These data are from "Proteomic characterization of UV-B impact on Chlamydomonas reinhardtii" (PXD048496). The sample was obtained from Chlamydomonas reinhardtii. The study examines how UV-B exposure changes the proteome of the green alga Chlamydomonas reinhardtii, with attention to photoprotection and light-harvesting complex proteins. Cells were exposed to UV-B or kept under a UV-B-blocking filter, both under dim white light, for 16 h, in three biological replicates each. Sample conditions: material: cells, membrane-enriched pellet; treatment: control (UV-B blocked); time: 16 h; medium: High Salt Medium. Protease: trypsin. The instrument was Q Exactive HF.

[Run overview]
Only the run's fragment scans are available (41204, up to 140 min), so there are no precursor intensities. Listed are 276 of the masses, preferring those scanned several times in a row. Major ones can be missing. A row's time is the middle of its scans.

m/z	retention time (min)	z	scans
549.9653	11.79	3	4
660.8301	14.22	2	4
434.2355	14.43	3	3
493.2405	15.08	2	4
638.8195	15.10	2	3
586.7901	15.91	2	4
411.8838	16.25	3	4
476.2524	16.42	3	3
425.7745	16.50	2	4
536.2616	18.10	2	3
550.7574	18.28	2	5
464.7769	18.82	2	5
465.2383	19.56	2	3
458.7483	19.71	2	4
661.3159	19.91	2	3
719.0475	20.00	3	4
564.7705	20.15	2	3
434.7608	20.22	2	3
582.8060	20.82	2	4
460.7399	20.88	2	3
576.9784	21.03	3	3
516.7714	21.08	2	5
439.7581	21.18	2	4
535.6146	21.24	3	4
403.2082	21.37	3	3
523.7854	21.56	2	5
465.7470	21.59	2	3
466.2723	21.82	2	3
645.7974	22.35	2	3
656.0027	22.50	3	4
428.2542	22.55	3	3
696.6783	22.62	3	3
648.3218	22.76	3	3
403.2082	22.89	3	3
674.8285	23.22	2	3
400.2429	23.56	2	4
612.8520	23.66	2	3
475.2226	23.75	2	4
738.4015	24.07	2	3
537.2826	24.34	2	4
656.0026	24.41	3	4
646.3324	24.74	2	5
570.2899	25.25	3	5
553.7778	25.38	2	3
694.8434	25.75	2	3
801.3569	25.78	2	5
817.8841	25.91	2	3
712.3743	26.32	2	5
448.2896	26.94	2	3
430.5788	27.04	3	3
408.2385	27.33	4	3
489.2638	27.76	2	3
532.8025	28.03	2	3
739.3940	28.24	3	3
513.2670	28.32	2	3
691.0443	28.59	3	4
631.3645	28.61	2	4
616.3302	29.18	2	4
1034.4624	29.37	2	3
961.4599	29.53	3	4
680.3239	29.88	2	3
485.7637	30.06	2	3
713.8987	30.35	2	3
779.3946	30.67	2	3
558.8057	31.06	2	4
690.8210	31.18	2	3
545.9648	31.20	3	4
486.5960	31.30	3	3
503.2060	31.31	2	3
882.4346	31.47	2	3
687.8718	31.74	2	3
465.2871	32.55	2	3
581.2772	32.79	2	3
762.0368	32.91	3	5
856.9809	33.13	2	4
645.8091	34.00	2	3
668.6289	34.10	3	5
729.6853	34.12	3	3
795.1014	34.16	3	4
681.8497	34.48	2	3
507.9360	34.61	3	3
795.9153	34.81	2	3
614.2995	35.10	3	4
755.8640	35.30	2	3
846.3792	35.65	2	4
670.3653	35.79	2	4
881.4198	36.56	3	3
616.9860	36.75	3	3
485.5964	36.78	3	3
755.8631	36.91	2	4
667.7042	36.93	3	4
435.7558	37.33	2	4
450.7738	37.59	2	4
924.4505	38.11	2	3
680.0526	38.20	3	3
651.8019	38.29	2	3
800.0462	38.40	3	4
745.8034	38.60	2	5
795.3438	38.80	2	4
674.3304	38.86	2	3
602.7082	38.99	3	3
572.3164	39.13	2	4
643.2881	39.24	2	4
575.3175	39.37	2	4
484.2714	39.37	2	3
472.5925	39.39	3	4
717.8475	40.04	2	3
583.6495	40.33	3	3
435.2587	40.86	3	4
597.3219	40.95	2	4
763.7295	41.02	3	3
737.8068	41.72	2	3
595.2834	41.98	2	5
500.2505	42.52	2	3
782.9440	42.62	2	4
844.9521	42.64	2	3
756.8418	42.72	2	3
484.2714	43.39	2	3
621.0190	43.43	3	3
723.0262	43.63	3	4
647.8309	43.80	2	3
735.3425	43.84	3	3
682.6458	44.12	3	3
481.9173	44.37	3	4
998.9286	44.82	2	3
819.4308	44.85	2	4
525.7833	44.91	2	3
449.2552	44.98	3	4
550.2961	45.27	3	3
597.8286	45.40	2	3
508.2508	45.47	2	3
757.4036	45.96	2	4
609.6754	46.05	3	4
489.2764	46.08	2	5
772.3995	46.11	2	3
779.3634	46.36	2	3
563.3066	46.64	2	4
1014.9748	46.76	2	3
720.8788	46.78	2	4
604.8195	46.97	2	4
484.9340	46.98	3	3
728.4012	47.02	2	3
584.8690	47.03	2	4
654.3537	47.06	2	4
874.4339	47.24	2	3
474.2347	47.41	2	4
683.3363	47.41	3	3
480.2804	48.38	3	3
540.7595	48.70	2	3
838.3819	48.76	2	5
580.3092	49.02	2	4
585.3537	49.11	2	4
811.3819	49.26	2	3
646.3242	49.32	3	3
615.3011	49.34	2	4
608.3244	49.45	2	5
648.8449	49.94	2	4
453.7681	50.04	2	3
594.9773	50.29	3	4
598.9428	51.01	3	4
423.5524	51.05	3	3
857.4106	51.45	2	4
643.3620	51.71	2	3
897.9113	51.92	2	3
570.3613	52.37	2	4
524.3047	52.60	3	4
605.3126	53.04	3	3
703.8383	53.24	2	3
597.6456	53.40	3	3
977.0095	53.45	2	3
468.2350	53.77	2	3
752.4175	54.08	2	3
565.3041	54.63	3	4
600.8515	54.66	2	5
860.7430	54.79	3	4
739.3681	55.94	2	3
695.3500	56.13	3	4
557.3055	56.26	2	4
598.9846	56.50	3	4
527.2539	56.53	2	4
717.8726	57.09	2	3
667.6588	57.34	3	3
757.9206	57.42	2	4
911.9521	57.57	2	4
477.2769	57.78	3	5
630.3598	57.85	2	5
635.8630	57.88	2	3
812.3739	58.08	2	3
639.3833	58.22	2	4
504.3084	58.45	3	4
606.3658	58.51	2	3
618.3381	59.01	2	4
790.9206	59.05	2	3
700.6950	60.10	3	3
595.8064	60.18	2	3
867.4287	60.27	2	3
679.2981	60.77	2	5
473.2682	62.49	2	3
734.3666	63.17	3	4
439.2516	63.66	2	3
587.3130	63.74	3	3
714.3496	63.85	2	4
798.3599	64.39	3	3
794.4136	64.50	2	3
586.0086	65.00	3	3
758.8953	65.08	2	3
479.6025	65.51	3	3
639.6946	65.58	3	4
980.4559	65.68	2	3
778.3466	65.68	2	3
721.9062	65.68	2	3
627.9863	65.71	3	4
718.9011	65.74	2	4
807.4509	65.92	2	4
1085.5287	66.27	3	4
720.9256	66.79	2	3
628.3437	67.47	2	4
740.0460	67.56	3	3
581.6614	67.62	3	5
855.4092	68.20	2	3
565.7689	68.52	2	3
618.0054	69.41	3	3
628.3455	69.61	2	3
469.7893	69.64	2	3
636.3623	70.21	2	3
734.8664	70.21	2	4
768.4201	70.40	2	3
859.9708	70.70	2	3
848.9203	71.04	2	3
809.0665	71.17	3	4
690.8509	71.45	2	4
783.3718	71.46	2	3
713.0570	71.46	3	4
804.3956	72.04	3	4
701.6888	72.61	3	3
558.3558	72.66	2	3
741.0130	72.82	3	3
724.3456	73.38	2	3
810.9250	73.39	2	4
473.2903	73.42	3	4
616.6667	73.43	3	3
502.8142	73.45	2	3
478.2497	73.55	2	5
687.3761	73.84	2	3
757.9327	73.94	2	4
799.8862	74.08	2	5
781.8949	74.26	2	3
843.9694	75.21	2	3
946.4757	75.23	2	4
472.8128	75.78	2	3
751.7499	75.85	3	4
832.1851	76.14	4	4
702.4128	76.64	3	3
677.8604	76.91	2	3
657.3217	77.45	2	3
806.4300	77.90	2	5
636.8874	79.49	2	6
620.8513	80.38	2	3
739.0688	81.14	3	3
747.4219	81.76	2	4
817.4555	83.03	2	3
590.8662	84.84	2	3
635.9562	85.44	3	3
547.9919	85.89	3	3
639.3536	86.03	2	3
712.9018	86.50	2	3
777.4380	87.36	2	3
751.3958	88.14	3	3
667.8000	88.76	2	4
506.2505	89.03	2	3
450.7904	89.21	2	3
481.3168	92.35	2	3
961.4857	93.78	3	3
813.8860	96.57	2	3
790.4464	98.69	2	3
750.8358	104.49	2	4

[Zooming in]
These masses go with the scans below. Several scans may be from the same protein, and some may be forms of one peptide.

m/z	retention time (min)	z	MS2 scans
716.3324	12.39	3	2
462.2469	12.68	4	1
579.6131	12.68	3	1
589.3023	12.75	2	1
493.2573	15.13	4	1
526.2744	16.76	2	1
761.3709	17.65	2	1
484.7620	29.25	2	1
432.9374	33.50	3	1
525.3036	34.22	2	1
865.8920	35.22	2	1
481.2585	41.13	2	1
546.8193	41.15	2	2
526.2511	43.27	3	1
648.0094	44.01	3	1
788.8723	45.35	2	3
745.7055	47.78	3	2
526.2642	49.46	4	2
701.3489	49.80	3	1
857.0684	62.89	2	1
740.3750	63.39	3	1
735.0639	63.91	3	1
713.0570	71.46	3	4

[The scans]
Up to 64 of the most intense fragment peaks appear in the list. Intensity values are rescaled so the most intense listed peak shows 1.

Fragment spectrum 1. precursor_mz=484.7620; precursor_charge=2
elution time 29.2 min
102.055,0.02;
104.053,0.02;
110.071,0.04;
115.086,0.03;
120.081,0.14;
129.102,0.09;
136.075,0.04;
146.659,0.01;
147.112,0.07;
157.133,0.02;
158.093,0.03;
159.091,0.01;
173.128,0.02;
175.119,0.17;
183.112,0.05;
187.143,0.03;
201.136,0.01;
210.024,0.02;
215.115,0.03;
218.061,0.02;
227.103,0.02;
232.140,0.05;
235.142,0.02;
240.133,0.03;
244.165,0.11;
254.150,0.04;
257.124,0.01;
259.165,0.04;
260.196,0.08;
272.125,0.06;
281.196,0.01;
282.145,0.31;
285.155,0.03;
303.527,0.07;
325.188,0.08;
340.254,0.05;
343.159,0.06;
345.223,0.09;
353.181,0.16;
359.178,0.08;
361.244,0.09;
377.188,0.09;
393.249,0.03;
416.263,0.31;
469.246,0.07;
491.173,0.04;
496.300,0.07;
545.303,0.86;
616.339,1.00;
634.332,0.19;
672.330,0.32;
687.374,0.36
Proposed peptide: [Gln->pyro-Glu]-QVAAAEALGR
How sure: very high, 99%
Source protein: S1 motif domain-containing protein (CHLRE_03g148950v5, A8J2S3)
Marked peaks:
102.055,0.02 = immonium E;
104.053,0.02 = ?;
110.071,0.04 = ?;
115.086,0.03 = ?;
120.081,0.14 = ?;
129.102,0.09 = ?;
136.075,0.04 = ?;
146.659,0.01 = ?;
147.112,0.07 = ?;
157.133,0.02 = ?;
158.093,0.03 = y1-NH3;
159.091,0.01 = ?;
173.128,0.02 = ?;
175.119,0.17 = y1;
183.112,0.05 = a2;
187.143,0.03 = ?;
201.136,0.01 = ?;
210.024,0.02 = ?;
215.115,0.03 = y2-NH3;
218.061,0.02 = ?;
227.103,0.02 = ?;
232.140,0.05 = y2;
235.142,0.02 = ?;
240.133,0.03 = ?;
244.165,0.11 = ?;
254.150,0.04 = a3;
257.124,0.01 = ?;
259.165,0.04 = ?;
260.196,0.08 = ?;
272.125,0.06 = int. AAE;
281.196,0.01 = ?;
282.145,0.31 = b3;
285.155,0.03 = ?;
303.527,0.07 = ?;
325.188,0.08 = a4;
340.254,0.05 = ?;
343.159,0.06 = int. AAAE;
345.223,0.09 = y3;
353.181,0.16 = b4;
359.178,0.08 = ?;
361.244,0.09 = ?;
377.188,0.09 = ?;
393.249,0.03 = ?;
416.263,0.31 = y4;
469.246,0.07 = ?;
491.173,0.04 = ?;
496.300,0.07 = ?;
545.303,0.86 = y5;
616.339,1.00 = y6;
634.332,0.19 = ?;
672.330,0.32 = ?;
687.374,0.36 = y7

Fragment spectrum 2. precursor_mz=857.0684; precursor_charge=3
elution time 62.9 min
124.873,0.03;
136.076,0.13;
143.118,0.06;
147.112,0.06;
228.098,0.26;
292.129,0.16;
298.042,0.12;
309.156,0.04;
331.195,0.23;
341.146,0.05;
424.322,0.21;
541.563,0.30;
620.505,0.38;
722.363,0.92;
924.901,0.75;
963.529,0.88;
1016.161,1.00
Proposed peptide: STGISLYYQM[Oxidation]TDDDLKNFTGQR
How sure: low, 60%
Source protein: Elongation factor Tu, chloroplastic (CHLRE_12g516200v5, A8JHX9), if the peptide is right
Marked peaks:
124.873,0.03 = ?;
136.076,0.13 = immonium Y;
143.118,0.06 = ?;
147.112,0.06 = ?;
228.098,0.26 = b3-H2O;
292.129,0.16 = ?;
298.042,0.12 = ?;
309.156,0.04 = ?;
331.195,0.23 = ?;
341.146,0.05 = ?;
424.322,0.21 = ?;
541.563,0.30 = ?;
620.505,0.38 = ?;
722.363,0.92 = b7;
924.901,0.75 = ?;
963.529,0.88 = y8;
1016.161,1.00 = ?

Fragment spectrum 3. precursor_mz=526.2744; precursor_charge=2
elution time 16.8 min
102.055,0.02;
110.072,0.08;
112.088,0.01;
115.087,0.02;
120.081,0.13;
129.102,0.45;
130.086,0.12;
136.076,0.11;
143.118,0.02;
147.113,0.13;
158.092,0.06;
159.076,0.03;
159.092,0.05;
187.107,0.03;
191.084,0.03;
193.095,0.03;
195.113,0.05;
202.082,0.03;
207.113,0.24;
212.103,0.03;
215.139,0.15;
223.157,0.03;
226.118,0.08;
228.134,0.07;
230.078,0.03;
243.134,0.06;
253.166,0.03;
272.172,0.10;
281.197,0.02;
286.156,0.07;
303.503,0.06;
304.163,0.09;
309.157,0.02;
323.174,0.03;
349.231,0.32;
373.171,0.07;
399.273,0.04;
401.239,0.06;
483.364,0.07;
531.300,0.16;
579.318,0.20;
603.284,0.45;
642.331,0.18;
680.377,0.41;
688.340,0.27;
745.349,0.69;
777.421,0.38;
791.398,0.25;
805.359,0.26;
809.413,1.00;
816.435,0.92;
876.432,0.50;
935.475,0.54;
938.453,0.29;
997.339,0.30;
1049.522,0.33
Proposed peptide: LEETYGLAR
How sure: moderate, 75%
Source protein: Uncharacterized protein (CHLRE_12g513500v5, A0A2K3D3K4), if the peptide is right
Marked peaks:
102.055,0.02 = immonium E;
110.072,0.08 = ?;
112.088,0.01 = immonium R-NH3;
115.087,0.02 = ?;
120.081,0.13 = ?;
129.102,0.45 = ?;
130.086,0.12 = ?;
136.076,0.11 = immonium Y;
143.118,0.02 = ?;
147.113,0.13 = ?;
158.092,0.06 = y1-NH3;
159.076,0.03 = ?;
159.092,0.05 = ?;
187.107,0.03 = ?;
191.084,0.03 = ?;
193.095,0.03 = ?;
195.113,0.05 = ?;
202.082,0.03 = ?;
207.113,0.24 = ?;
212.103,0.03 = ?;
215.139,0.15 = a2;
223.157,0.03 = ?;
226.118,0.08 = ?;
228.134,0.07 = ?;
230.078,0.03 = ?;
243.134,0.06 = b2;
253.166,0.03 = ?;
272.172,0.10 = ?;
281.197,0.02 = ?;
286.156,0.07 = ?;
303.503,0.06 = ?;
304.163,0.09 = ?;
309.157,0.02 = ?;
323.174,0.03 = ?;
349.231,0.32 = ?;
373.171,0.07 = ?;
399.273,0.04 = ?;
401.239,0.06 = ?;
483.364,0.07 = ?;
531.300,0.16 = ?;
579.318,0.20 = y5;
603.284,0.45 = ?;
642.331,0.18 = ?;
680.377,0.41 = y6;
688.340,0.27 = ?;
745.349,0.69 = ?;
777.421,0.38 = ?;
791.398,0.25 = y7-H2O;
805.359,0.26 = ?;
809.413,1.00 = y7;
816.435,0.92 = ?;
876.432,0.50 = ?;
935.475,0.54 = ?;
938.453,0.29 = y8;
997.339,0.30 = ?;
1049.522,0.33 = ?

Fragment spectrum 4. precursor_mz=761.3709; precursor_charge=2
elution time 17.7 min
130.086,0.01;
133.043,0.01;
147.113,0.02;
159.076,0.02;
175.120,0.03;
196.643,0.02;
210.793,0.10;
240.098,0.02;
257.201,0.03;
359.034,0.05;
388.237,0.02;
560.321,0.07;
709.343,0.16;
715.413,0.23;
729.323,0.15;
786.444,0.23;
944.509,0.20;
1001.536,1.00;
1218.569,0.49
Proposed peptide: TTTGC[Carbamidomethyl]GSAAGLQELR
How sure: high, 90%
Source protein: SRCR domain-containing protein (CHLRE_10g420850v5, A0A2K3D963)
Marked peaks:
130.086,0.01 = ?;
133.043,0.01 = immonium C(cam);
147.113,0.02 = ?;
159.076,0.02 = int. TG;
175.120,0.03 = y1;
196.643,0.02 = ?;
210.793,0.10 = ?;
240.098,0.02 = ?;
257.201,0.03 = ?;
359.034,0.05 = ?;
388.237,0.02 = ?;
560.321,0.07 = ?;
709.343,0.16 = ?;
715.413,0.23 = y6;
729.323,0.15 = ?;
786.444,0.23 = y7;
944.509,0.20 = y9;
1001.536,1.00 = y10;
1218.569,0.49 = y12

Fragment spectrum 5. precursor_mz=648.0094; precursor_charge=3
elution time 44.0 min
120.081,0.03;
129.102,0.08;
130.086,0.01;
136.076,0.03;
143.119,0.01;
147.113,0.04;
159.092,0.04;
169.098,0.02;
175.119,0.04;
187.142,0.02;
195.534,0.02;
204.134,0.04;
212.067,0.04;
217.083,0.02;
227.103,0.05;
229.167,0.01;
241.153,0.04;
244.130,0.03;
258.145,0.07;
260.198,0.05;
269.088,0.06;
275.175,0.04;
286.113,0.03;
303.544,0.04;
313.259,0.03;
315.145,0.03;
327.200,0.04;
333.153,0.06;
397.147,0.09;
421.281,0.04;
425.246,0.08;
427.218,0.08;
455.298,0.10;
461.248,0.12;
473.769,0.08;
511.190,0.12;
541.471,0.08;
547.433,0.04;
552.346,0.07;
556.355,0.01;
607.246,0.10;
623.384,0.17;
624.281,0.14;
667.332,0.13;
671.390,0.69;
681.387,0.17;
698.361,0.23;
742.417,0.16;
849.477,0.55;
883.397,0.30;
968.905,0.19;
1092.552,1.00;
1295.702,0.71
Proposed peptide: [Formyl]-KGLKPEPAPLSEYEDKL
How sure: low, 50%
Other candidates: K[Formyl]GLKPEPAPLSEYEDKL (very low, 10%)
Too few site-determining ions to place the modification firmly.
Source protein: Elongation factor Tu, chloroplastic (CHLRE_12g516200v5, A8JHX9), if the peptide is right
Marked peaks, assuming the first:
120.081,0.03 = ?;
129.102,0.08 = a1;
130.086,0.01 = ?;
136.076,0.03 = immonium Y;
143.119,0.01 = ?;
147.113,0.04 = ?;
159.092,0.04 = ?;
169.098,0.02 = ?;
175.119,0.04 = ?;
187.142,0.02 = ?;
195.534,0.02 = ?;
204.134,0.04 = ?;
212.067,0.04 = ?;
217.083,0.02 = ?;
227.103,0.05 = ?;
229.167,0.01 = ?;
241.153,0.04 = ?;
244.130,0.03 = ?;
258.145,0.07 = ?;
260.198,0.05 = y2;
269.088,0.06 = ?;
275.175,0.04 = ?;
286.113,0.03 = ?;
303.544,0.04 = ?;
313.259,0.03 = ?;
315.145,0.03 = ?;
327.200,0.04 = b3;
333.153,0.06 = ?;
397.147,0.09 = ?;
421.281,0.04 = ?;
425.246,0.08 = b8(2+);
427.218,0.08 = int. PLSE;
455.298,0.10 = b4;
461.248,0.12 = ?;
473.769,0.08 = b9(2+);
511.190,0.12 = ?;
541.471,0.08 = ?;
547.433,0.04 = ?;
552.346,0.07 = b5;
556.355,0.01 = ?;
607.246,0.10 = ?;
623.384,0.17 = ?;
624.281,0.14 = ?;
667.332,0.13 = y5;
671.390,0.69 = ?;
681.387,0.17 = b6;
698.361,0.23 = ?;
742.417,0.16 = ?;
849.477,0.55 = b8;
883.397,0.30 = y7;
968.905,0.19 = ?;
1092.552,1.00 = ?;
1295.702,0.71 = ?

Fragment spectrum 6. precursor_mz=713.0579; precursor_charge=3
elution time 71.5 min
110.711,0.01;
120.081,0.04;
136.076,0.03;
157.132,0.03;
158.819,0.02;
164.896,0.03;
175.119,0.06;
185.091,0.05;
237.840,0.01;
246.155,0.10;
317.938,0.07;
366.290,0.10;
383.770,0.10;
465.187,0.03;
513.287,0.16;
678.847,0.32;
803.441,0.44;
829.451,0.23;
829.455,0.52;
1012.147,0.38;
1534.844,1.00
Proposed peptide: ALSPYAPPLMRPLLANADAR
How sure: low, 60%
Source protein: Peptidase M20 dimerisation domain-containing protein (CHLRE_12g508500v5, A8IKB4), if the peptide is right
Marked peaks:
110.711,0.01 = ?;
120.081,0.04 = ?;
136.076,0.03 = immonium Y;
157.132,0.03 = a2;
158.819,0.02 = ?;
164.896,0.03 = ?;
175.119,0.06 = y1;
185.091,0.05 = int. SP;
237.840,0.01 = ?;
246.155,0.10 = y2;
317.938,0.07 = ?;
366.290,0.10 = ?;
383.770,0.10 = ?;
465.187,0.03 = ?;
513.287,0.16 = ?;
678.847,0.32 = ?;
803.441,0.44 = y15(2+);
829.451,0.23 = ?;
829.455,0.52 = ?;
1012.147,0.38 = ?;
1534.844,1.00 = y14

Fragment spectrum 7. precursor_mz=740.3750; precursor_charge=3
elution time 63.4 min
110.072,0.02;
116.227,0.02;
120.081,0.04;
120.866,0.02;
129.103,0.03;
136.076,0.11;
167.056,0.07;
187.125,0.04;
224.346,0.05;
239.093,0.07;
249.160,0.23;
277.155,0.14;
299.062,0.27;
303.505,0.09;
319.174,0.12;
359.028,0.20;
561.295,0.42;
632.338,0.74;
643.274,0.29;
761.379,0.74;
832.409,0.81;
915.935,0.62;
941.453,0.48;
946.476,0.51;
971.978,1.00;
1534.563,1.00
Proposed peptide: LYIQARPMEDGLAEAIESGR
How sure: high, 90%
Source protein: Elongation factor Tu, chloroplastic (CHLRE_12g516200v5, A8JHX9)
Marked peaks:
110.072,0.02 = ?;
116.227,0.02 = ?;
120.081,0.04 = ?;
120.866,0.02 = ?;
129.103,0.03 = ?;
136.076,0.11 = immonium Y;
167.056,0.07 = ?;
187.125,0.04 = ?;
224.346,0.05 = ?;
239.093,0.07 = ?;
249.160,0.23 = a2;
277.155,0.14 = b2;
299.062,0.27 = ?;
303.505,0.09 = ?;
319.174,0.12 = y3;
359.028,0.20 = ?;
561.295,0.42 = y5;
632.338,0.74 = y6;
643.274,0.29 = int. PMEDGL;
761.379,0.74 = y7;
832.409,0.81 = y8;
915.935,0.62 = ?;
941.453,0.48 = ?;
946.476,0.51 = ?;
971.978,1.00 = y18(2+);
1534.563,1.00 = ?

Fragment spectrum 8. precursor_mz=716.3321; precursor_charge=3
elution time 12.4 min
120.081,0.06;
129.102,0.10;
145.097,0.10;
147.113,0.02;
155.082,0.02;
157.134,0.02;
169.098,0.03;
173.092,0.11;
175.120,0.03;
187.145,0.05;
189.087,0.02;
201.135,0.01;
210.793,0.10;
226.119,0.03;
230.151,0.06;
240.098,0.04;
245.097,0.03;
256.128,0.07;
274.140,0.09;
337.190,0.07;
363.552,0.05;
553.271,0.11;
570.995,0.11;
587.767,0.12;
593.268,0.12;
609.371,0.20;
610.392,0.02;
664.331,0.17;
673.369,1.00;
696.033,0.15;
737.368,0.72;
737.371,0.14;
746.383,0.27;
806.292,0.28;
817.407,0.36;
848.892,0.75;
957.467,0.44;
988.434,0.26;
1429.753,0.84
Proposed peptide: TATITKEGC[Carbamidomethyl]DDAFPM[Oxidation]KAM[Oxidation]K
How sure: high, 90%
Source protein: Elongation factor Tu, chloroplastic (CHLRE_12g516200v5, A8JHX9)
Marked peaks:
120.081,0.06 = immonium F;
129.102,0.10 = y1-H2O;
145.097,0.10 = a2;
147.113,0.02 = y1;
155.082,0.02 = b2-H2O;
157.134,0.02 = ?;
169.098,0.03 = ?;
173.092,0.11 = b2;
175.120,0.03 = ?;
187.145,0.05 = ?;
189.087,0.02 = ?;
201.135,0.01 = ?;
210.793,0.10 = ?;
226.119,0.03 = ?;
230.151,0.06 = y2-CH4SO;
240.098,0.04 = ?;
245.097,0.03 = ?;
256.128,0.07 = b3-H2O;
274.140,0.09 = b3;
337.190,0.07 = ?;
363.552,0.05 = ?;
553.271,0.11 = ?;
570.995,0.11 = ?;
587.767,0.12 = ?;
593.268,0.12 = y10(2+);
609.371,0.20 = ?;
610.392,0.02 = ?;
664.331,0.17 = ?;
673.369,1.00 = y6-CH4SO;
696.033,0.15 = ?;
737.368,0.72 = y6;
737.371,0.14 = ?;
746.383,0.27 = ?;
806.292,0.28 = ?;
817.407,0.36 = ?;
848.892,0.75 = ?;
957.467,0.44 = ?;
988.434,0.26 = ?;
1429.753,0.84 = ?

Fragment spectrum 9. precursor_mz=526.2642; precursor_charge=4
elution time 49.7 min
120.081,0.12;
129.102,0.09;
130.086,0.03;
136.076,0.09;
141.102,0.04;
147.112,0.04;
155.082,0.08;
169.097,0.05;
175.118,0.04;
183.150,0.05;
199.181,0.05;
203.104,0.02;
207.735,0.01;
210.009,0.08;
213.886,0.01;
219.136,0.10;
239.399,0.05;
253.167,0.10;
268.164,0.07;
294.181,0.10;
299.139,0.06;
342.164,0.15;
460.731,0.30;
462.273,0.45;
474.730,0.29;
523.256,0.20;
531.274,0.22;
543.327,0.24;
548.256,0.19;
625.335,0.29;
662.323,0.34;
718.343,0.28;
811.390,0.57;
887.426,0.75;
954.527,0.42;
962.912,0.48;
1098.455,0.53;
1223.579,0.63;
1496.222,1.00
Proposed peptide: GPLAEREPDHIFDYPAFK
How sure: high, 90%
Source protein: Uncharacterized protein (CHLRE_09g388200v5, A8IZK3)
Marked peaks:
120.081,0.12 = immonium F;
129.102,0.09 = y1-H2O;
130.086,0.03 = y1-NH3;
136.076,0.09 = immonium Y;
141.102,0.04 = ?;
147.112,0.04 = y1;
155.082,0.08 = b2;
169.097,0.05 = ?;
175.118,0.04 = ?;
183.150,0.05 = ?;
199.181,0.05 = ?;
203.104,0.02 = ?;
207.735,0.01 = ?;
210.009,0.08 = ?;
213.886,0.01 = ?;
219.136,0.10 = ?;
239.399,0.05 = ?;
253.167,0.10 = ?;
268.164,0.07 = b3;
294.181,0.10 = y2;
299.139,0.06 = ?;
342.164,0.15 = ?;
460.731,0.30 = ?;
462.273,0.45 = y4;
474.730,0.29 = b9-NH3(2+);
523.256,0.20 = ?;
531.274,0.22 = ?;
543.327,0.24 = ?;
548.256,0.19 = ?;
625.335,0.29 = y5;
662.323,0.34 = ?;
718.343,0.28 = ?;
811.390,0.57 = ?;
887.426,0.75 = y7;
954.527,0.42 = ?;
962.912,0.48 = ?;
1098.455,0.53 = ?;
1223.579,0.63 = ?;
1496.222,1.00 = ?

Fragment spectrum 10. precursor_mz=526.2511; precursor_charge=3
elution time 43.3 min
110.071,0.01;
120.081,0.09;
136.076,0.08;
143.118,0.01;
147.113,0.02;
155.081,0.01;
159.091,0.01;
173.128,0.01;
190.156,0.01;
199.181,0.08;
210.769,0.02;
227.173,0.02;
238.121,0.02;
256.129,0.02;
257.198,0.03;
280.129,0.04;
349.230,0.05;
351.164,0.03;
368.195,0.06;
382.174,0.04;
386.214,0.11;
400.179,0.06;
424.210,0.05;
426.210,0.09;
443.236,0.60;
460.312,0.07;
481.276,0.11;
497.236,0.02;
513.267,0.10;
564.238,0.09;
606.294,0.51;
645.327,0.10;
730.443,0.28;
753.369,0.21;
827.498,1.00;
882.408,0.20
Proposed peptide: [Gln->pyro-Glu]-QAPASSGIEFYGPNR
How sure: very high, 99%
Source protein: Chlorophyll a-b binding protein, chloroplastic (LhcII-1.3, Q93WL4)
Marked peaks:
110.071,0.01 = ?;
120.081,0.09 = immonium F;
136.076,0.08 = immonium Y;
143.118,0.01 = ?;
147.113,0.02 = ?;
155.081,0.01 = a2;
159.091,0.01 = ?;
173.128,0.01 = ?;
190.156,0.01 = ?;
199.181,0.08 = ?;
210.769,0.02 = ?;
227.173,0.02 = ?;
238.121,0.02 = ?;
256.129,0.02 = int. PAS;
257.198,0.03 = ?;
280.129,0.04 = b3;
349.230,0.05 = ?;
351.164,0.03 = b4;
368.195,0.06 = ?;
382.174,0.04 = ?;
386.214,0.11 = y3;
400.179,0.06 = int. PASSG;
424.210,0.05 = ?;
426.210,0.09 = y4-NH3;
443.236,0.60 = y4;
460.312,0.07 = ?;
481.276,0.11 = ?;
497.236,0.02 = ?;
513.267,0.10 = int. PASSGI;
564.238,0.09 = b7-H2O;
606.294,0.51 = y5;
645.327,0.10 = ?;
730.443,0.28 = ?;
753.369,0.21 = y6;
827.498,1.00 = ?;
882.408,0.20 = y7

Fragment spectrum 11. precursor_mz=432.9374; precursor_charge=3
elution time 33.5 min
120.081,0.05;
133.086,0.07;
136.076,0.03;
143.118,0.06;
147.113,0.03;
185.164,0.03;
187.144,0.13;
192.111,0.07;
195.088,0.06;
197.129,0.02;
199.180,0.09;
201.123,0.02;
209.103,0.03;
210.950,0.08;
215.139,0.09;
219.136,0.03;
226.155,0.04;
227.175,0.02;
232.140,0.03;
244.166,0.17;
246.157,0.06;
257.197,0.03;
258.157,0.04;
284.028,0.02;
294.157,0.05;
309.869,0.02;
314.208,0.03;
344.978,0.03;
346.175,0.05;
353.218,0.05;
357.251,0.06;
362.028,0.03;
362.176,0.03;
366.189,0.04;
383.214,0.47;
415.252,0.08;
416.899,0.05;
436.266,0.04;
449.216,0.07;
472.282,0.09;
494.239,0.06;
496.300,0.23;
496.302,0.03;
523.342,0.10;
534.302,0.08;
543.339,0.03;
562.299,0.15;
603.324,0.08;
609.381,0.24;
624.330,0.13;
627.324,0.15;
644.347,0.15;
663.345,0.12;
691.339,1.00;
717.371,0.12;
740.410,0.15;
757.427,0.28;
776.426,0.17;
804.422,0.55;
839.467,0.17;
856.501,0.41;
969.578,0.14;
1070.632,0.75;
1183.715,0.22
Proposed peptide: LLTIVIESRPR
How sure: very high, 99%
Source protein: V-type proton ATPase subunit H (CHLRE_01g027800v5, A8HQ97)
Marked peaks:
120.081,0.05 = ?;
133.086,0.07 = ?;
136.076,0.03 = ?;
143.118,0.06 = ?;
147.113,0.03 = ?;
185.164,0.03 = ?;
187.144,0.13 = ?;
192.111,0.07 = ?;
195.088,0.06 = ?;
197.129,0.02 = ?;
199.180,0.09 = a2;
201.123,0.02 = ?;
209.103,0.03 = ?;
210.950,0.08 = ?;
215.139,0.09 = ?;
219.136,0.03 = ?;
226.155,0.04 = ?;
227.175,0.02 = b2;
232.140,0.03 = ?;
244.166,0.17 = ?;
246.157,0.06 = ?;
257.197,0.03 = ?;
258.157,0.04 = y4(2+);
284.028,0.02 = ?;
294.157,0.05 = ?;
309.869,0.02 = ?;
314.208,0.03 = int. TIV;
344.978,0.03 = ?;
346.175,0.05 = ?;
353.218,0.05 = ?;
357.251,0.06 = ?;
362.028,0.03 = ?;
362.176,0.03 = ?;
366.189,0.04 = ?;
383.214,0.47 = ?;
415.252,0.08 = ?;
416.899,0.05 = ?;
436.266,0.04 = ?;
449.216,0.07 = ?;
472.282,0.09 = ?;
494.239,0.06 = ?;
496.300,0.23 = ?;
496.302,0.03 = ?;
523.342,0.10 = ?;
534.302,0.08 = ?;
543.339,0.03 = ?;
562.299,0.15 = ?;
603.324,0.08 = ?;
609.381,0.24 = ?;
624.330,0.13 = ?;
627.324,0.15 = y5-NH3;
644.347,0.15 = y5;
663.345,0.12 = ?;
691.339,1.00 = ?;
717.371,0.12 = ?;
740.410,0.15 = y6-NH3;
757.427,0.28 = y6;
776.426,0.17 = ?;
804.422,0.55 = ?;
839.467,0.17 = y7-NH3;
856.501,0.41 = y7;
969.578,0.14 = y8;
1070.632,0.75 = y9;
1183.715,0.22 = y10
Further peaks fit a co-eluting peptide: YRELELIHAR, 3+, precursor 433.91. Ions: 246.157: y2 | 383.214: y3 | 449.216: b3 | 496.300: y4 | 562.299: b4 | 609.381: y5 | 691.339: b5 | 804.422: b6

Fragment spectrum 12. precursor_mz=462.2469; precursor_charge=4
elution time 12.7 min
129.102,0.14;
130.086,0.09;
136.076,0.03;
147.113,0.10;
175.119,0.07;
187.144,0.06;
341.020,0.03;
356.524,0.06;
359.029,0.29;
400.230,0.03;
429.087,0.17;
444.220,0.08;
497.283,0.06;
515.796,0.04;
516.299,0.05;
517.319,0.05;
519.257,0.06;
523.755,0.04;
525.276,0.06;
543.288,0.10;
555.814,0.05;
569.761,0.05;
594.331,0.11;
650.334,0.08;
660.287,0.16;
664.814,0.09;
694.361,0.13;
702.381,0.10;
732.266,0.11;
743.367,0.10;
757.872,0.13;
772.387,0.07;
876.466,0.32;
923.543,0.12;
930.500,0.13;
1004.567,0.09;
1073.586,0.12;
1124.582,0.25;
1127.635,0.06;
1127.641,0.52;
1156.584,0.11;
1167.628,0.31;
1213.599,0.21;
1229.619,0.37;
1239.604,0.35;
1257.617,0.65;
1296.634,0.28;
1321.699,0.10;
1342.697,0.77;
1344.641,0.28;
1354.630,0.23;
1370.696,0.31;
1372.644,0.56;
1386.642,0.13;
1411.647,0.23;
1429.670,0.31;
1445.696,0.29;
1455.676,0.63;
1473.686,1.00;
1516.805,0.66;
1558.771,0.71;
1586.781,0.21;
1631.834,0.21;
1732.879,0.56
Proposed peptide: LTDTRADEQERGITIK
How sure: moderate, 70%
Source protein: Elongation factor Tu, chloroplastic (CHLRE_12g516200v5, A8JHX9), if the peptide is right
Marked peaks:
129.102,0.14 = y1-H2O;
130.086,0.09 = y1-NH3;
136.076,0.03 = ?;
147.113,0.10 = y1;
175.119,0.07 = ?;
187.144,0.06 = a2;
341.020,0.03 = ?;
356.524,0.06 = ?;
359.029,0.29 = ?;
400.230,0.03 = ?;
429.087,0.17 = ?;
444.220,0.08 = int. DTRA;
497.283,0.06 = ?;
515.796,0.04 = ?;
516.299,0.05 = ?;
517.319,0.05 = ?;
519.257,0.06 = ?;
523.755,0.04 = ?;
525.276,0.06 = ?;
543.288,0.10 = ?;
555.814,0.05 = ?;
569.761,0.05 = ?;
594.331,0.11 = ?;
650.334,0.08 = ?;
660.287,0.16 = ?;
664.814,0.09 = ?;
694.361,0.13 = ?;
702.381,0.10 = ?;
732.266,0.11 = ?;
743.367,0.10 = b13(2+);
757.872,0.13 = ?;
772.387,0.07 = ?;
876.466,0.32 = ?;
923.543,0.12 = ?;
930.500,0.13 = ?;
1004.567,0.09 = ?;
1073.586,0.12 = y9;
1124.582,0.25 = ?;
1127.635,0.06 = ?;
1127.641,0.52 = ?;
1156.584,0.11 = ?;
1167.628,0.31 = ?;
1213.599,0.21 = ?;
1229.619,0.37 = ?;
1239.604,0.35 = ?;
1257.617,0.65 = ?;
1296.634,0.28 = ?;
1321.699,0.10 = ?;
1342.697,0.77 = ?;
1344.641,0.28 = a12;
1354.630,0.23 = b12-H2O;
1370.696,0.31 = ?;
1372.644,0.56 = b12;
1386.642,0.13 = ?;
1411.647,0.23 = ?;
1429.670,0.31 = ?;
1445.696,0.29 = ?;
1455.676,0.63 = ?;
1473.686,1.00 = ?;
1516.805,0.66 = y13;
1558.771,0.71 = a14;
1586.781,0.21 = b14;
1631.834,0.21 = y14;
1732.879,0.56 = y15

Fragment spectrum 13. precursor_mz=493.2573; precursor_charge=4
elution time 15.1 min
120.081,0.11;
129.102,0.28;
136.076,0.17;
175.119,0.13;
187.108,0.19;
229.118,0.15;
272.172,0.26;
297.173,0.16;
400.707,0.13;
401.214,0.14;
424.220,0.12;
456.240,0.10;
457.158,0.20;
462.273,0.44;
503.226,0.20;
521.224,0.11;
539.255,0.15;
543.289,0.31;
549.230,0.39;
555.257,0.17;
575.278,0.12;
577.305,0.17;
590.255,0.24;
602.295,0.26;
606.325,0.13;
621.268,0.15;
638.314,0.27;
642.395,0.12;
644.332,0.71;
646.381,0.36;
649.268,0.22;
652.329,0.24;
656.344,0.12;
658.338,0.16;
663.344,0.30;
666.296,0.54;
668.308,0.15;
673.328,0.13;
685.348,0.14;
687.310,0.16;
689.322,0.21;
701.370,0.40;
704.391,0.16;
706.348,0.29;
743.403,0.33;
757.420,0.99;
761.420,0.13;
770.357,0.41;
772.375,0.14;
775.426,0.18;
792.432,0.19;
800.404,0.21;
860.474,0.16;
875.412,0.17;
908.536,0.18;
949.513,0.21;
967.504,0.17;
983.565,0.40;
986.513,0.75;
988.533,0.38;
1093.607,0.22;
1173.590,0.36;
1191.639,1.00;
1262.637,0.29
Proposed peptide: IM[Oxidation]GANYIPGEKKDLYNK
How sure: high, 90%
Source protein: Elongation factor Tu, chloroplastic (CHLRE_12g516200v5, A8JHX9)
Marked peaks:
120.081,0.11 = ?;
129.102,0.28 = y1-H2O;
136.076,0.17 = immonium Y;
175.119,0.13 = ?;
187.108,0.19 = ?;
229.118,0.15 = ?;
272.172,0.26 = ?;
297.173,0.16 = ?;
400.707,0.13 = ?;
401.214,0.14 = ?;
424.220,0.12 = y3;
456.240,0.10 = ?;
457.158,0.20 = ?;
462.273,0.44 = ?;
503.226,0.20 = b5;
521.224,0.11 = ?;
539.255,0.15 = ?;
543.289,0.31 = ?;
549.230,0.39 = ?;
555.257,0.17 = ?;
575.278,0.12 = ?;
577.305,0.17 = ?;
590.255,0.24 = ?;
602.295,0.26 = b6-CH4SO;
606.325,0.13 = ?;
621.268,0.15 = ?;
638.314,0.27 = ?;
642.395,0.12 = ?;
644.332,0.71 = ?;
646.381,0.36 = ?;
649.268,0.22 = b6-NH3;
652.329,0.24 = y5;
656.344,0.12 = ?;
658.338,0.16 = ?;
663.344,0.30 = ?;
666.296,0.54 = b6;
668.308,0.15 = ?;
673.328,0.13 = ?;
685.348,0.14 = ?;
687.310,0.16 = ?;
689.322,0.21 = ?;
701.370,0.40 = ?;
704.391,0.16 = ?;
706.348,0.29 = ?;
743.403,0.33 = ?;
757.420,0.99 = ?;
761.420,0.13 = ?;
770.357,0.41 = ?;
772.375,0.14 = ?;
775.426,0.18 = ?;
792.432,0.19 = ?;
800.404,0.21 = ?;
860.474,0.16 = ?;
875.412,0.17 = ?;
908.536,0.18 = y7;
949.513,0.21 = ?;
967.504,0.17 = ?;
983.565,0.40 = ?;
986.513,0.75 = ?;
988.533,0.38 = ?;
1093.607,0.22 = ?;
1173.590,0.36 = ?;
1191.639,1.00 = y10;
1262.637,0.29 = ?

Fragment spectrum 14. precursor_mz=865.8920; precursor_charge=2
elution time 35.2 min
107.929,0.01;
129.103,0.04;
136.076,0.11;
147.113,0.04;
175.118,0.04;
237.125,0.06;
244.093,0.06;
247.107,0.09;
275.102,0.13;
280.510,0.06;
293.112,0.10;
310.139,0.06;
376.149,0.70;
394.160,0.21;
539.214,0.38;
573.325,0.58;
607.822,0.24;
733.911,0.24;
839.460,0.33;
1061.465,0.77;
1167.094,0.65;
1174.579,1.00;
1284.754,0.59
Proposed peptide: [Acetyl]-SYTYLNDDGSPETVK
How sure: high, 90%
Source protein: V-type proton ATPase subunit H (CHLRE_01g027800v5, A8HQ97)
Marked peaks:
107.929,0.01 = ?;
129.103,0.04 = y1-H2O;
136.076,0.11 = immonium Y;
147.113,0.04 = y1;
175.118,0.04 = ?;
237.125,0.06 = ?;
244.093,0.06 = ?;
247.107,0.09 = ?;
275.102,0.13 = b2-H2O;
280.510,0.06 = ?;
293.112,0.10 = b2;
310.139,0.06 = ?;
376.149,0.70 = b3-H2O;
394.160,0.21 = b3;
539.214,0.38 = b4-H2O;
573.325,0.58 = y5;
607.822,0.24 = ?;
733.911,0.24 = ?;
839.460,0.33 = ?;
1061.465,0.77 = y10;
1167.094,0.65 = ?;
1174.579,1.00 = y11;
1284.754,0.59 = ?

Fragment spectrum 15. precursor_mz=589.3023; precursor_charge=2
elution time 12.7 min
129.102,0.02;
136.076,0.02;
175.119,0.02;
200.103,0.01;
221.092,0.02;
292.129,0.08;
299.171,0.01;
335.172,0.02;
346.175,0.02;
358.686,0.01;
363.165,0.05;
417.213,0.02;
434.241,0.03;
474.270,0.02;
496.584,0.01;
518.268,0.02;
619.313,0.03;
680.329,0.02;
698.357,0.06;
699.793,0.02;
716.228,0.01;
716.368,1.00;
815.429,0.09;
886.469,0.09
Proposed peptide: YGAAVPTGGATGR
How sure: very high, 99%
Source protein: SRCR domain-containing protein (CHLRE_10g420850v5, A0A2K3D963)
Marked peaks:
129.102,0.02 = ?;
136.076,0.02 = immonium Y;
175.119,0.02 = y1;
200.103,0.01 = int. GAA;
221.092,0.02 = b2;
292.129,0.08 = b3;
299.171,0.01 = int. GAAV;
335.172,0.02 = a4;
346.175,0.02 = ?;
358.686,0.01 = y8(2+);
363.165,0.05 = b4;
417.213,0.02 = ?;
434.241,0.03 = ?;
474.270,0.02 = ?;
496.584,0.01 = ?;
518.268,0.02 = y6;
619.313,0.03 = y7;
680.329,0.02 = ?;
698.357,0.06 = y8-H2O;
699.793,0.02 = ?;
716.228,0.01 = ?;
716.368,1.00 = y8;
815.429,0.09 = y9;
886.469,0.09 = y10

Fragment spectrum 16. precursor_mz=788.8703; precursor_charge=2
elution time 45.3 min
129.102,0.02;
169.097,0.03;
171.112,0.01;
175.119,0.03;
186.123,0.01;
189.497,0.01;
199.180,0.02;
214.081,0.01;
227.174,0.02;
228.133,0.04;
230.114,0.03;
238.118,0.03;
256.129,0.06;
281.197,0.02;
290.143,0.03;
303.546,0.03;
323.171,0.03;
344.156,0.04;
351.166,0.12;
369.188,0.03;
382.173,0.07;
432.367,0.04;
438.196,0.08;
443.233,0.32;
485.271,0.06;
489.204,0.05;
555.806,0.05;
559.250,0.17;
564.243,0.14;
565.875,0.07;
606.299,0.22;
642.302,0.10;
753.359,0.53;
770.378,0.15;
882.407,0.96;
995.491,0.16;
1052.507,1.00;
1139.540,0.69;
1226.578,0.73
The same neutral mass as scan 10, at another charge, but 2 min later. The peaks in common include scan 10's b4, y4, y5, y6 and y7.
Proposed peptide: [Gln->pyro-Glu]-QAPASSGIEFYGPNR
How sure: very high, 99%
Source protein: Chlorophyll a-b binding protein, chloroplastic (LhcII-1.3, Q93WL4)
Marked peaks:
129.102,0.02 = ?;
169.097,0.03 = int. AP;
171.112,0.01 = int. GI;
175.119,0.03 = y1;
186.123,0.01 = ?;
189.497,0.01 = ?;
199.180,0.02 = ?;
214.081,0.01 = ?;
227.174,0.02 = ?;
228.133,0.04 = ?;
230.114,0.03 = ?;
238.118,0.03 = int. PAS-H2O;
256.129,0.06 = int. PAS;
281.197,0.02 = ?;
290.143,0.03 = ?;
303.546,0.03 = ?;
323.171,0.03 = a4;
344.156,0.04 = ?;
351.166,0.12 = b4;
369.188,0.03 = y3-NH3;
382.173,0.07 = ?;
432.367,0.04 = ?;
438.196,0.08 = b5;
443.233,0.32 = y4;
485.271,0.06 = ?;
489.204,0.05 = ?;
555.806,0.05 = ?;
559.250,0.17 = ?;
564.243,0.14 = b7-H2O;
565.875,0.07 = ?;
606.299,0.22 = y5;
642.302,0.10 = ?;
753.359,0.53 = y6;
770.378,0.15 = ?;
882.407,0.96 = y7;
995.491,0.16 = y8;
1052.507,1.00 = y9;
1139.540,0.69 = y10;
1226.578,0.73 = y11

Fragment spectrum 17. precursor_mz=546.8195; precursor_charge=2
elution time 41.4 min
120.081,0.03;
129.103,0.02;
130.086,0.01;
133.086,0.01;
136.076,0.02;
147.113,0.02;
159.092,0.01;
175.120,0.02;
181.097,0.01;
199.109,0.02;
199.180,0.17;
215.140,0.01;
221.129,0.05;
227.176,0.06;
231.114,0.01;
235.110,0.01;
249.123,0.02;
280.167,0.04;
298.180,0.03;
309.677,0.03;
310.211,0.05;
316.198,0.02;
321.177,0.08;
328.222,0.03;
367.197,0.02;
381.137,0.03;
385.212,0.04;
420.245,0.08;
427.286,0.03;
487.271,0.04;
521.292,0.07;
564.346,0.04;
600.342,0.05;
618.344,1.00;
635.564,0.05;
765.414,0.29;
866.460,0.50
Proposed peptide: LLTFPTVSSK
How sure: very high, 99%
Source protein: Peptidase M20 dimerisation domain-containing protein (CHLRE_12g508500v5, A8IKB4)
Marked peaks:
120.081,0.03 = immonium F;
129.103,0.02 = y1-H2O;
130.086,0.01 = y1-NH3;
133.086,0.01 = ?;
136.076,0.02 = ?;
147.113,0.02 = y1;
159.092,0.01 = ?;
175.120,0.02 = ?;
181.097,0.01 = int. PT-H2O;
199.109,0.02 = int. PT;
199.180,0.17 = a2;
215.140,0.01 = int. LT;
221.129,0.05 = int. TF-CO;
227.176,0.06 = b2;
231.114,0.01 = int. TF-H2O;
235.110,0.01 = ?;
249.123,0.02 = int. TF;
280.167,0.04 = ?;
298.180,0.03 = ?;
309.677,0.03 = y6(2+);
310.211,0.05 = b3-H2O;
316.198,0.02 = ?;
321.177,0.08 = y3;
328.222,0.03 = b3;
367.197,0.02 = ?;
381.137,0.03 = ?;
385.212,0.04 = ?;
420.245,0.08 = y4;
427.286,0.03 = ?;
487.271,0.04 = ?;
521.292,0.07 = y5;
564.346,0.04 = ?;
600.342,0.05 = y6-H2O;
618.344,1.00 = y6;
635.564,0.05 = ?;
765.414,0.29 = y7;
866.460,0.50 = y8

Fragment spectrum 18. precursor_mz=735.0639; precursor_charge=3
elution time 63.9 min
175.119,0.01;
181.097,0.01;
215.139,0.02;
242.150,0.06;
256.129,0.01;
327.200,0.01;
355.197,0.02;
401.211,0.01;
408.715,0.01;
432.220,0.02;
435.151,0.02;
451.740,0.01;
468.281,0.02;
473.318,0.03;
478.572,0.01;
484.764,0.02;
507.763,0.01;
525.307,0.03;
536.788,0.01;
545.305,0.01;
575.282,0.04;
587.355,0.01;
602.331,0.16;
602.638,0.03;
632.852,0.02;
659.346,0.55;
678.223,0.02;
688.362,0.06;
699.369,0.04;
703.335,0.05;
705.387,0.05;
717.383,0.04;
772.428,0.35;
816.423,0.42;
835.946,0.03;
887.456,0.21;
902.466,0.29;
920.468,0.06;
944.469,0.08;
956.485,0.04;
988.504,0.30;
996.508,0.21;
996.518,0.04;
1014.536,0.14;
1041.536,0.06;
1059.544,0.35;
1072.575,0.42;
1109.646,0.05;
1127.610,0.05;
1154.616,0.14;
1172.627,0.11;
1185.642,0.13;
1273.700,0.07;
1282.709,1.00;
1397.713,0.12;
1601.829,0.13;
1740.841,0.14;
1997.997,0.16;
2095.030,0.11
Proposed peptide: unassigned

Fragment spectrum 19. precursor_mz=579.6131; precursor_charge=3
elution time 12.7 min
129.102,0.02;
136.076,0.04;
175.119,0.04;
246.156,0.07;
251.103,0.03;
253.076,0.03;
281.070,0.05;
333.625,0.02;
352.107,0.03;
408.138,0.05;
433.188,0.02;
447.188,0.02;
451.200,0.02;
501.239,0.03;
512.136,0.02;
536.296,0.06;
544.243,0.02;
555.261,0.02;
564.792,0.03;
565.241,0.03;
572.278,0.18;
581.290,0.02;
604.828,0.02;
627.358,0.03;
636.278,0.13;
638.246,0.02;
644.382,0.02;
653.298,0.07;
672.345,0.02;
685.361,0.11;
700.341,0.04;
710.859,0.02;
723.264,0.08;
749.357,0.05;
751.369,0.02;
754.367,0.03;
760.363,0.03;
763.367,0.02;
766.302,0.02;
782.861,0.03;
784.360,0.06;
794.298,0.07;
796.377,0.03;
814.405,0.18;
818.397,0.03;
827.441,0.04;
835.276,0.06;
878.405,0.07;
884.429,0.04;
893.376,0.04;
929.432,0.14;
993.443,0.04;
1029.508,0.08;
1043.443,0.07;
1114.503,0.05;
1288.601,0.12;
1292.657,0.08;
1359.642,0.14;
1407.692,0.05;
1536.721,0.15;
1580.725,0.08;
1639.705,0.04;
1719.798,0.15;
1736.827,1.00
Proposed peptide: C[Carbamidomethyl]RDN[Ammonia-loss]HGAVAEEALRR
How sure: low, 40%
Source protein: Uncharacterized protein (CHLRE_09g388200v5, A8IZK3), if the peptide is right
Marked peaks:
129.102,0.02 = ?;
136.076,0.04 = ?;
175.119,0.04 = y1;
246.156,0.07 = ?;
251.103,0.03 = ?;
253.076,0.03 = ?;
281.070,0.05 = ?;
333.625,0.02 = b5(2+);
352.107,0.03 = ?;
408.138,0.05 = ?;
433.188,0.02 = ?;
447.188,0.02 = b8(2+);
451.200,0.02 = ?;
501.239,0.03 = ?;
512.136,0.02 = ?;
536.296,0.06 = y10(2+);
544.243,0.02 = ?;
555.261,0.02 = ?;
564.792,0.03 = ?;
565.241,0.03 = ?;
572.278,0.18 = ?;
581.290,0.02 = ?;
604.828,0.02 = y11(2+);
627.358,0.03 = y5-NH3;
636.278,0.13 = ?;
638.246,0.02 = ?;
644.382,0.02 = y5;
653.298,0.07 = ?;
672.345,0.02 = ?;
685.361,0.11 = ?;
700.341,0.04 = ?;
710.859,0.02 = y13(2+);
723.264,0.08 = b6;
749.357,0.05 = ?;
751.369,0.02 = ?;
754.367,0.03 = ?;
760.363,0.03 = ?;
763.367,0.02 = ?;
766.302,0.02 = a7;
782.861,0.03 = ?;
784.360,0.06 = ?;
794.298,0.07 = b7;
796.377,0.03 = ?;
814.405,0.18 = ?;
818.397,0.03 = ?;
827.441,0.04 = y7-NH3;
835.276,0.06 = ?;
878.405,0.07 = ?;
884.429,0.04 = ?;
893.376,0.04 = b8;
929.432,0.14 = ?;
993.443,0.04 = ?;
1029.508,0.08 = ?;
1043.443,0.07 = ?;
1114.503,0.05 = ?;
1288.601,0.12 = ?;
1292.657,0.08 = ?;
1359.642,0.14 = ?;
1407.692,0.05 = ?;
1536.721,0.15 = ?;
1580.725,0.08 = ?;
1639.705,0.04 = ?;
1719.798,0.15 = ?;
1736.827,1.00 = parent

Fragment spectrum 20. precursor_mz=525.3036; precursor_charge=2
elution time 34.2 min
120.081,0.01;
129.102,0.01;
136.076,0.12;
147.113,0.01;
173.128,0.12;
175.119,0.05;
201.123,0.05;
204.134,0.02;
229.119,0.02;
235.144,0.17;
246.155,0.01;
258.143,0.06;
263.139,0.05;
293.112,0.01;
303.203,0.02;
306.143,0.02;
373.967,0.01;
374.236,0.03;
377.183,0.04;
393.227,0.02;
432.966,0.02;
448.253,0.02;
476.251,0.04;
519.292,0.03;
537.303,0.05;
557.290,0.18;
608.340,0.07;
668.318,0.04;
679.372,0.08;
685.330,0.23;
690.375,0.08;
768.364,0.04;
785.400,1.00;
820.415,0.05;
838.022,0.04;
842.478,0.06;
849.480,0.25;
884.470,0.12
Proposed peptide: SLGLAAYAVGK
How sure: very high, 99%
Source protein: Ribophorin II (CHLRE_08g368450v5, A0A2K3DH22)
Marked peaks:
120.081,0.01 = ?;
129.102,0.01 = y1-H2O;
136.076,0.12 = immonium Y;
147.113,0.01 = y1;
173.128,0.12 = a2;
175.119,0.05 = ?;
201.123,0.05 = b2;
204.134,0.02 = y2;
229.119,0.02 = ?;
235.144,0.17 = ?;
246.155,0.01 = ?;
258.143,0.06 = b3;
263.139,0.05 = ?;
293.112,0.01 = ?;
303.203,0.02 = y3;
306.143,0.02 = int. AAY;
373.967,0.01 = ?;
374.236,0.03 = y4;
377.183,0.04 = int. AAYA;
393.227,0.02 = ?;
432.966,0.02 = ?;
448.253,0.02 = ?;
476.251,0.04 = ?;
519.292,0.03 = ?;
537.303,0.05 = y5;
557.290,0.18 = ?;
608.340,0.07 = y6;
668.318,0.04 = ?;
679.372,0.08 = y7;
685.330,0.23 = ?;
690.375,0.08 = ?;
768.364,0.04 = ?;
785.400,1.00 = ?;
820.415,0.05 = ?;
838.022,0.04 = ?;
842.478,0.06 = ?;
849.480,0.25 = y9;
884.470,0.12 = ?

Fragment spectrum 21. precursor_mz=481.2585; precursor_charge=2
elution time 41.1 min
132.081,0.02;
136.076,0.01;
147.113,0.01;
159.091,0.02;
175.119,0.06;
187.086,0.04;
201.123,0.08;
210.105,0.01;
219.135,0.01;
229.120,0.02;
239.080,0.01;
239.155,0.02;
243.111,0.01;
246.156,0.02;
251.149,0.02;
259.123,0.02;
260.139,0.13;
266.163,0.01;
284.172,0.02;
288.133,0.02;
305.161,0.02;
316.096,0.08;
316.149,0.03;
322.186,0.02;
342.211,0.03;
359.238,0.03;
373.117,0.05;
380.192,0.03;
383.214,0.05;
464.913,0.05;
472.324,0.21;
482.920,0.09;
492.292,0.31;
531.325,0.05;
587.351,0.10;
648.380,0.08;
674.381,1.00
Proposed peptide: TWSDILAR
How sure: very high, 99%
Source protein: V-type proton ATPase subunit H (CHLRE_01g027800v5, A8HQ97)
Marked peaks:
132.081,0.02 = ?;
136.076,0.01 = ?;
147.113,0.01 = ?;
159.091,0.02 = immonium W;
175.119,0.06 = y1;
187.086,0.04 = ?;
201.123,0.08 = int. DI-CO;
210.105,0.01 = ?;
219.135,0.01 = ?;
229.120,0.02 = int. DI;
239.080,0.01 = ?;
239.155,0.02 = ?;
243.111,0.01 = ?;
246.156,0.02 = y2;
251.149,0.02 = ?;
259.123,0.02 = ?;
260.139,0.13 = a2;
266.163,0.01 = ?;
284.172,0.02 = ?;
288.133,0.02 = b2;
305.161,0.02 = ?;
316.096,0.08 = ?;
316.149,0.03 = int. SDI;
322.186,0.02 = ?;
342.211,0.03 = y3-NH3;
359.238,0.03 = y3;
373.117,0.05 = ?;
380.192,0.03 = ?;
383.214,0.05 = ?;
464.913,0.05 = ?;
472.324,0.21 = y4;
482.920,0.09 = ?;
492.292,0.31 = ?;
531.325,0.05 = ?;
587.351,0.10 = y5;
648.380,0.08 = ?;
674.381,1.00 = y6

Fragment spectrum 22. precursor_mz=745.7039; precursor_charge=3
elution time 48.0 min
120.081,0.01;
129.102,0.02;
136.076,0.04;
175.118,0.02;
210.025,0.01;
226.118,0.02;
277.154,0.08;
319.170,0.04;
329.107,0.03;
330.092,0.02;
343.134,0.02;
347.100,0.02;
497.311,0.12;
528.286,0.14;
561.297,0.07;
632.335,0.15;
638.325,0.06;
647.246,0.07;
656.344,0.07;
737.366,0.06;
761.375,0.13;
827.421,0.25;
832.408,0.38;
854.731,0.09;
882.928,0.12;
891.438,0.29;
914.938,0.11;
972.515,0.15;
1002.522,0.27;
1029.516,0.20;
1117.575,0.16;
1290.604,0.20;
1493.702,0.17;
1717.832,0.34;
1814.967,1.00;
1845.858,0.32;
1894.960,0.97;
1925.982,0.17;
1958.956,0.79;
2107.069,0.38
Relative to scan 7, this peptide measures about 15.99 Da heavier. Shared peaks include scan 7's b2, y3, y5, y6, y7 and y8.
Proposed peptide: LYIQARPM[Oxidation]EDGLAEAIESGR
How sure: very high, 99%
Source protein: Elongation factor Tu, chloroplastic (CHLRE_12g516200v5, A8JHX9)
Marked peaks:
120.081,0.01 = ?;
129.102,0.02 = ?;
136.076,0.04 = immonium Y;
175.118,0.02 = y1;
210.025,0.01 = ?;
226.118,0.02 = ?;
277.154,0.08 = b2;
319.170,0.04 = y3;
329.107,0.03 = ?;
330.092,0.02 = ?;
343.134,0.02 = ?;
347.100,0.02 = ?;
497.311,0.12 = ?;
528.286,0.14 = ?;
561.297,0.07 = y5;
632.335,0.15 = y6;
638.325,0.06 = ?;
647.246,0.07 = ?;
656.344,0.07 = ?;
737.366,0.06 = ?;
761.375,0.13 = y7;
827.421,0.25 = ?;
832.408,0.38 = y8;
854.731,0.09 = ?;
882.928,0.12 = ?;
891.438,0.29 = ?;
914.938,0.11 = y17-NH3(2+);
972.515,0.15 = ?;
1002.522,0.27 = y10;
1029.516,0.20 = ?;
1117.575,0.16 = ?;
1290.604,0.20 = b11;
1493.702,0.17 = ?;
1717.832,0.34 = y16;
1814.967,1.00 = ?;
1845.858,0.32 = y17;
1894.960,0.97 = y18-CH4SO;
1925.982,0.17 = ?;
1958.956,0.79 = y18;
2107.069,0.38 = ?

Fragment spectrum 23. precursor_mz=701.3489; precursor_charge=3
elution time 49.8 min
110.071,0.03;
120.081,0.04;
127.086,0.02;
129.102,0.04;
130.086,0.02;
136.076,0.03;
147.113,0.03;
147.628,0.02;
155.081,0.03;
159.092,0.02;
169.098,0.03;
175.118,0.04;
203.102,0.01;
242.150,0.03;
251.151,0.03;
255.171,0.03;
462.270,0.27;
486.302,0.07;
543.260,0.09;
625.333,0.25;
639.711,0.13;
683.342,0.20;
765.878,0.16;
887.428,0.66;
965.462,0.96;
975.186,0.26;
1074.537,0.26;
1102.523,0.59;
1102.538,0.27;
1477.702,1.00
The same neutral mass as scan 9, in a different charge state and at about the same time. Shared peaks include scan 9's b2, y1, y4, y5 and y7.
Proposed peptide: GPLAEREPDHIFDYPAFK
How sure: high, 90%
Source protein: Uncharacterized protein (CHLRE_09g388200v5, A8IZK3)
Marked peaks:
110.071,0.03 = immonium H;
120.081,0.04 = immonium F;
127.086,0.02 = a2;
129.102,0.04 = y1-H2O;
130.086,0.02 = y1-NH3;
136.076,0.03 = immonium Y;
147.113,0.03 = y1;
147.628,0.02 = ?;
155.081,0.03 = b2;
159.092,0.02 = ?;
169.098,0.03 = int. PA;
175.118,0.04 = ?;
203.102,0.01 = ?;
242.150,0.03 = ?;
251.151,0.03 = int. HI;
255.171,0.03 = ?;
462.270,0.27 = y4;
486.302,0.07 = ?;
543.260,0.09 = ?;
625.333,0.25 = y5;
639.711,0.13 = ?;
683.342,0.20 = ?;
765.878,0.16 = ?;
887.428,0.66 = y7;
965.462,0.96 = b9;
975.186,0.26 = ?;
1074.537,0.26 = a10;
1102.523,0.59 = b10;
1102.538,0.27 = ?;
1477.702,1.00 = b13

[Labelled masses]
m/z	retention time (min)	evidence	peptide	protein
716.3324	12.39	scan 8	TATITKEGC[Carbamidomethyl]DDAFPM[Oxidation]KAM[Oxidation]K	Elongation factor Tu, chloroplastic (A8JHX9)
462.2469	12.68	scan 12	LTDTRADEQERGITIK (uncertain)	Elongation factor Tu, chloroplastic (A8JHX9), if the peptide is right
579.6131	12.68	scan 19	C[Carbamidomethyl]RDN[Ammonia-loss]HGAVAEEALRR (only a guess)	Uncharacterized protein (A8IZK3), if the peptide is right
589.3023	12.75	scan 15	YGAAVPTGGATGR	SRCR domain-containing protein (A0A2K3D963)
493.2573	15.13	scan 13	IM[Oxidation]GANYIPGEKKDLYNK	Elongation factor Tu, chloroplastic (A8JHX9)
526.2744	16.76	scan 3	LEETYGLAR (uncertain)	Uncharacterized protein (A0A2K3D3K4), if the peptide is right
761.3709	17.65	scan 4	TTTGC[Carbamidomethyl]GSAAGLQELR	SRCR domain-containing protein (A0A2K3D963)
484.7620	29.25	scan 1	[Gln->pyro-Glu]-QVAAAEALGR	S1 motif domain-containing protein (A8J2S3)
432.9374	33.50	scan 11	LLTIVIESRPR	V-type proton ATPase subunit H (A8HQ97)
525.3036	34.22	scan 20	SLGLAAYAVGK	Ribophorin II (A0A2K3DH22)
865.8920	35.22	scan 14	[Acetyl]-SYTYLNDDGSPETVK	V-type proton ATPase subunit H (A8HQ97)
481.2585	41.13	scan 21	TWSDILAR	V-type proton ATPase subunit H (A8HQ97)
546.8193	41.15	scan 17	LLTFPTVSSK	Peptidase M20 dimerisation domain-containing protein (A8IKB4)
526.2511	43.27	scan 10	[Gln->pyro-Glu]-QAPASSGIEFYGPNR	LhcII-1.3
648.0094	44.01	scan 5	[Formyl]-KGLKPEPAPLSEYEDKL (uncertain)	Elongation factor Tu, chloroplastic (A8JHX9), if the peptide is right
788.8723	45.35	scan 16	[Gln->pyro-Glu]-QAPASSGIEFYGPNR	LhcII-1.3
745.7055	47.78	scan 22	LYIQARPM[Oxidation]EDGLAEAIESGR	Elongation factor Tu, chloroplastic (A8JHX9)
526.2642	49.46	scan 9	GPLAEREPDHIFDYPAFK	Uncharacterized protein (A8IZK3)
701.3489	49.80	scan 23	GPLAEREPDHIFDYPAFK	Uncharacterized protein (A8IZK3)
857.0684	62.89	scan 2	STGISLYYQM[Oxidation]TDDDLKNFTGQR (uncertain)	Elongation factor Tu, chloroplastic (A8JHX9), if the peptide is right
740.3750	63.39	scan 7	LYIQARPMEDGLAEAIESGR	Elongation factor Tu, chloroplastic (A8JHX9)
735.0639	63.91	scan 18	unknown	-
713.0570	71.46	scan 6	ALSPYAPPLMRPLLANADAR (uncertain)	Peptidase M20 dimerisation domain-containing protein (A8IKB4), if the peptide is right

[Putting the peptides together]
- Scans 4 and 15: 2 peptides of SRCR domain-containing protein (CHLRE_10g420850v5, A0A2K3D963). These scans cover residues 114-126 and 279-293 of its 511 residues.
- Scans 7, 8, 13 and 22: 3 peptides of Elongation factor Tu, chloroplastic (CHLRE_12g516200v5, A8JHX9). These scans cover residues 413-429, 466-484 and 589-608 of its 845 residues. Scans 2, 5 and 12 may belong here too.
- Scans 11, 14 and 21: 3 peptides of V-type proton ATPase subunit H (CHLRE_01g027800v5, A8HQ97). These scans cover residues 2-24 and 142-152 of its 463 residues.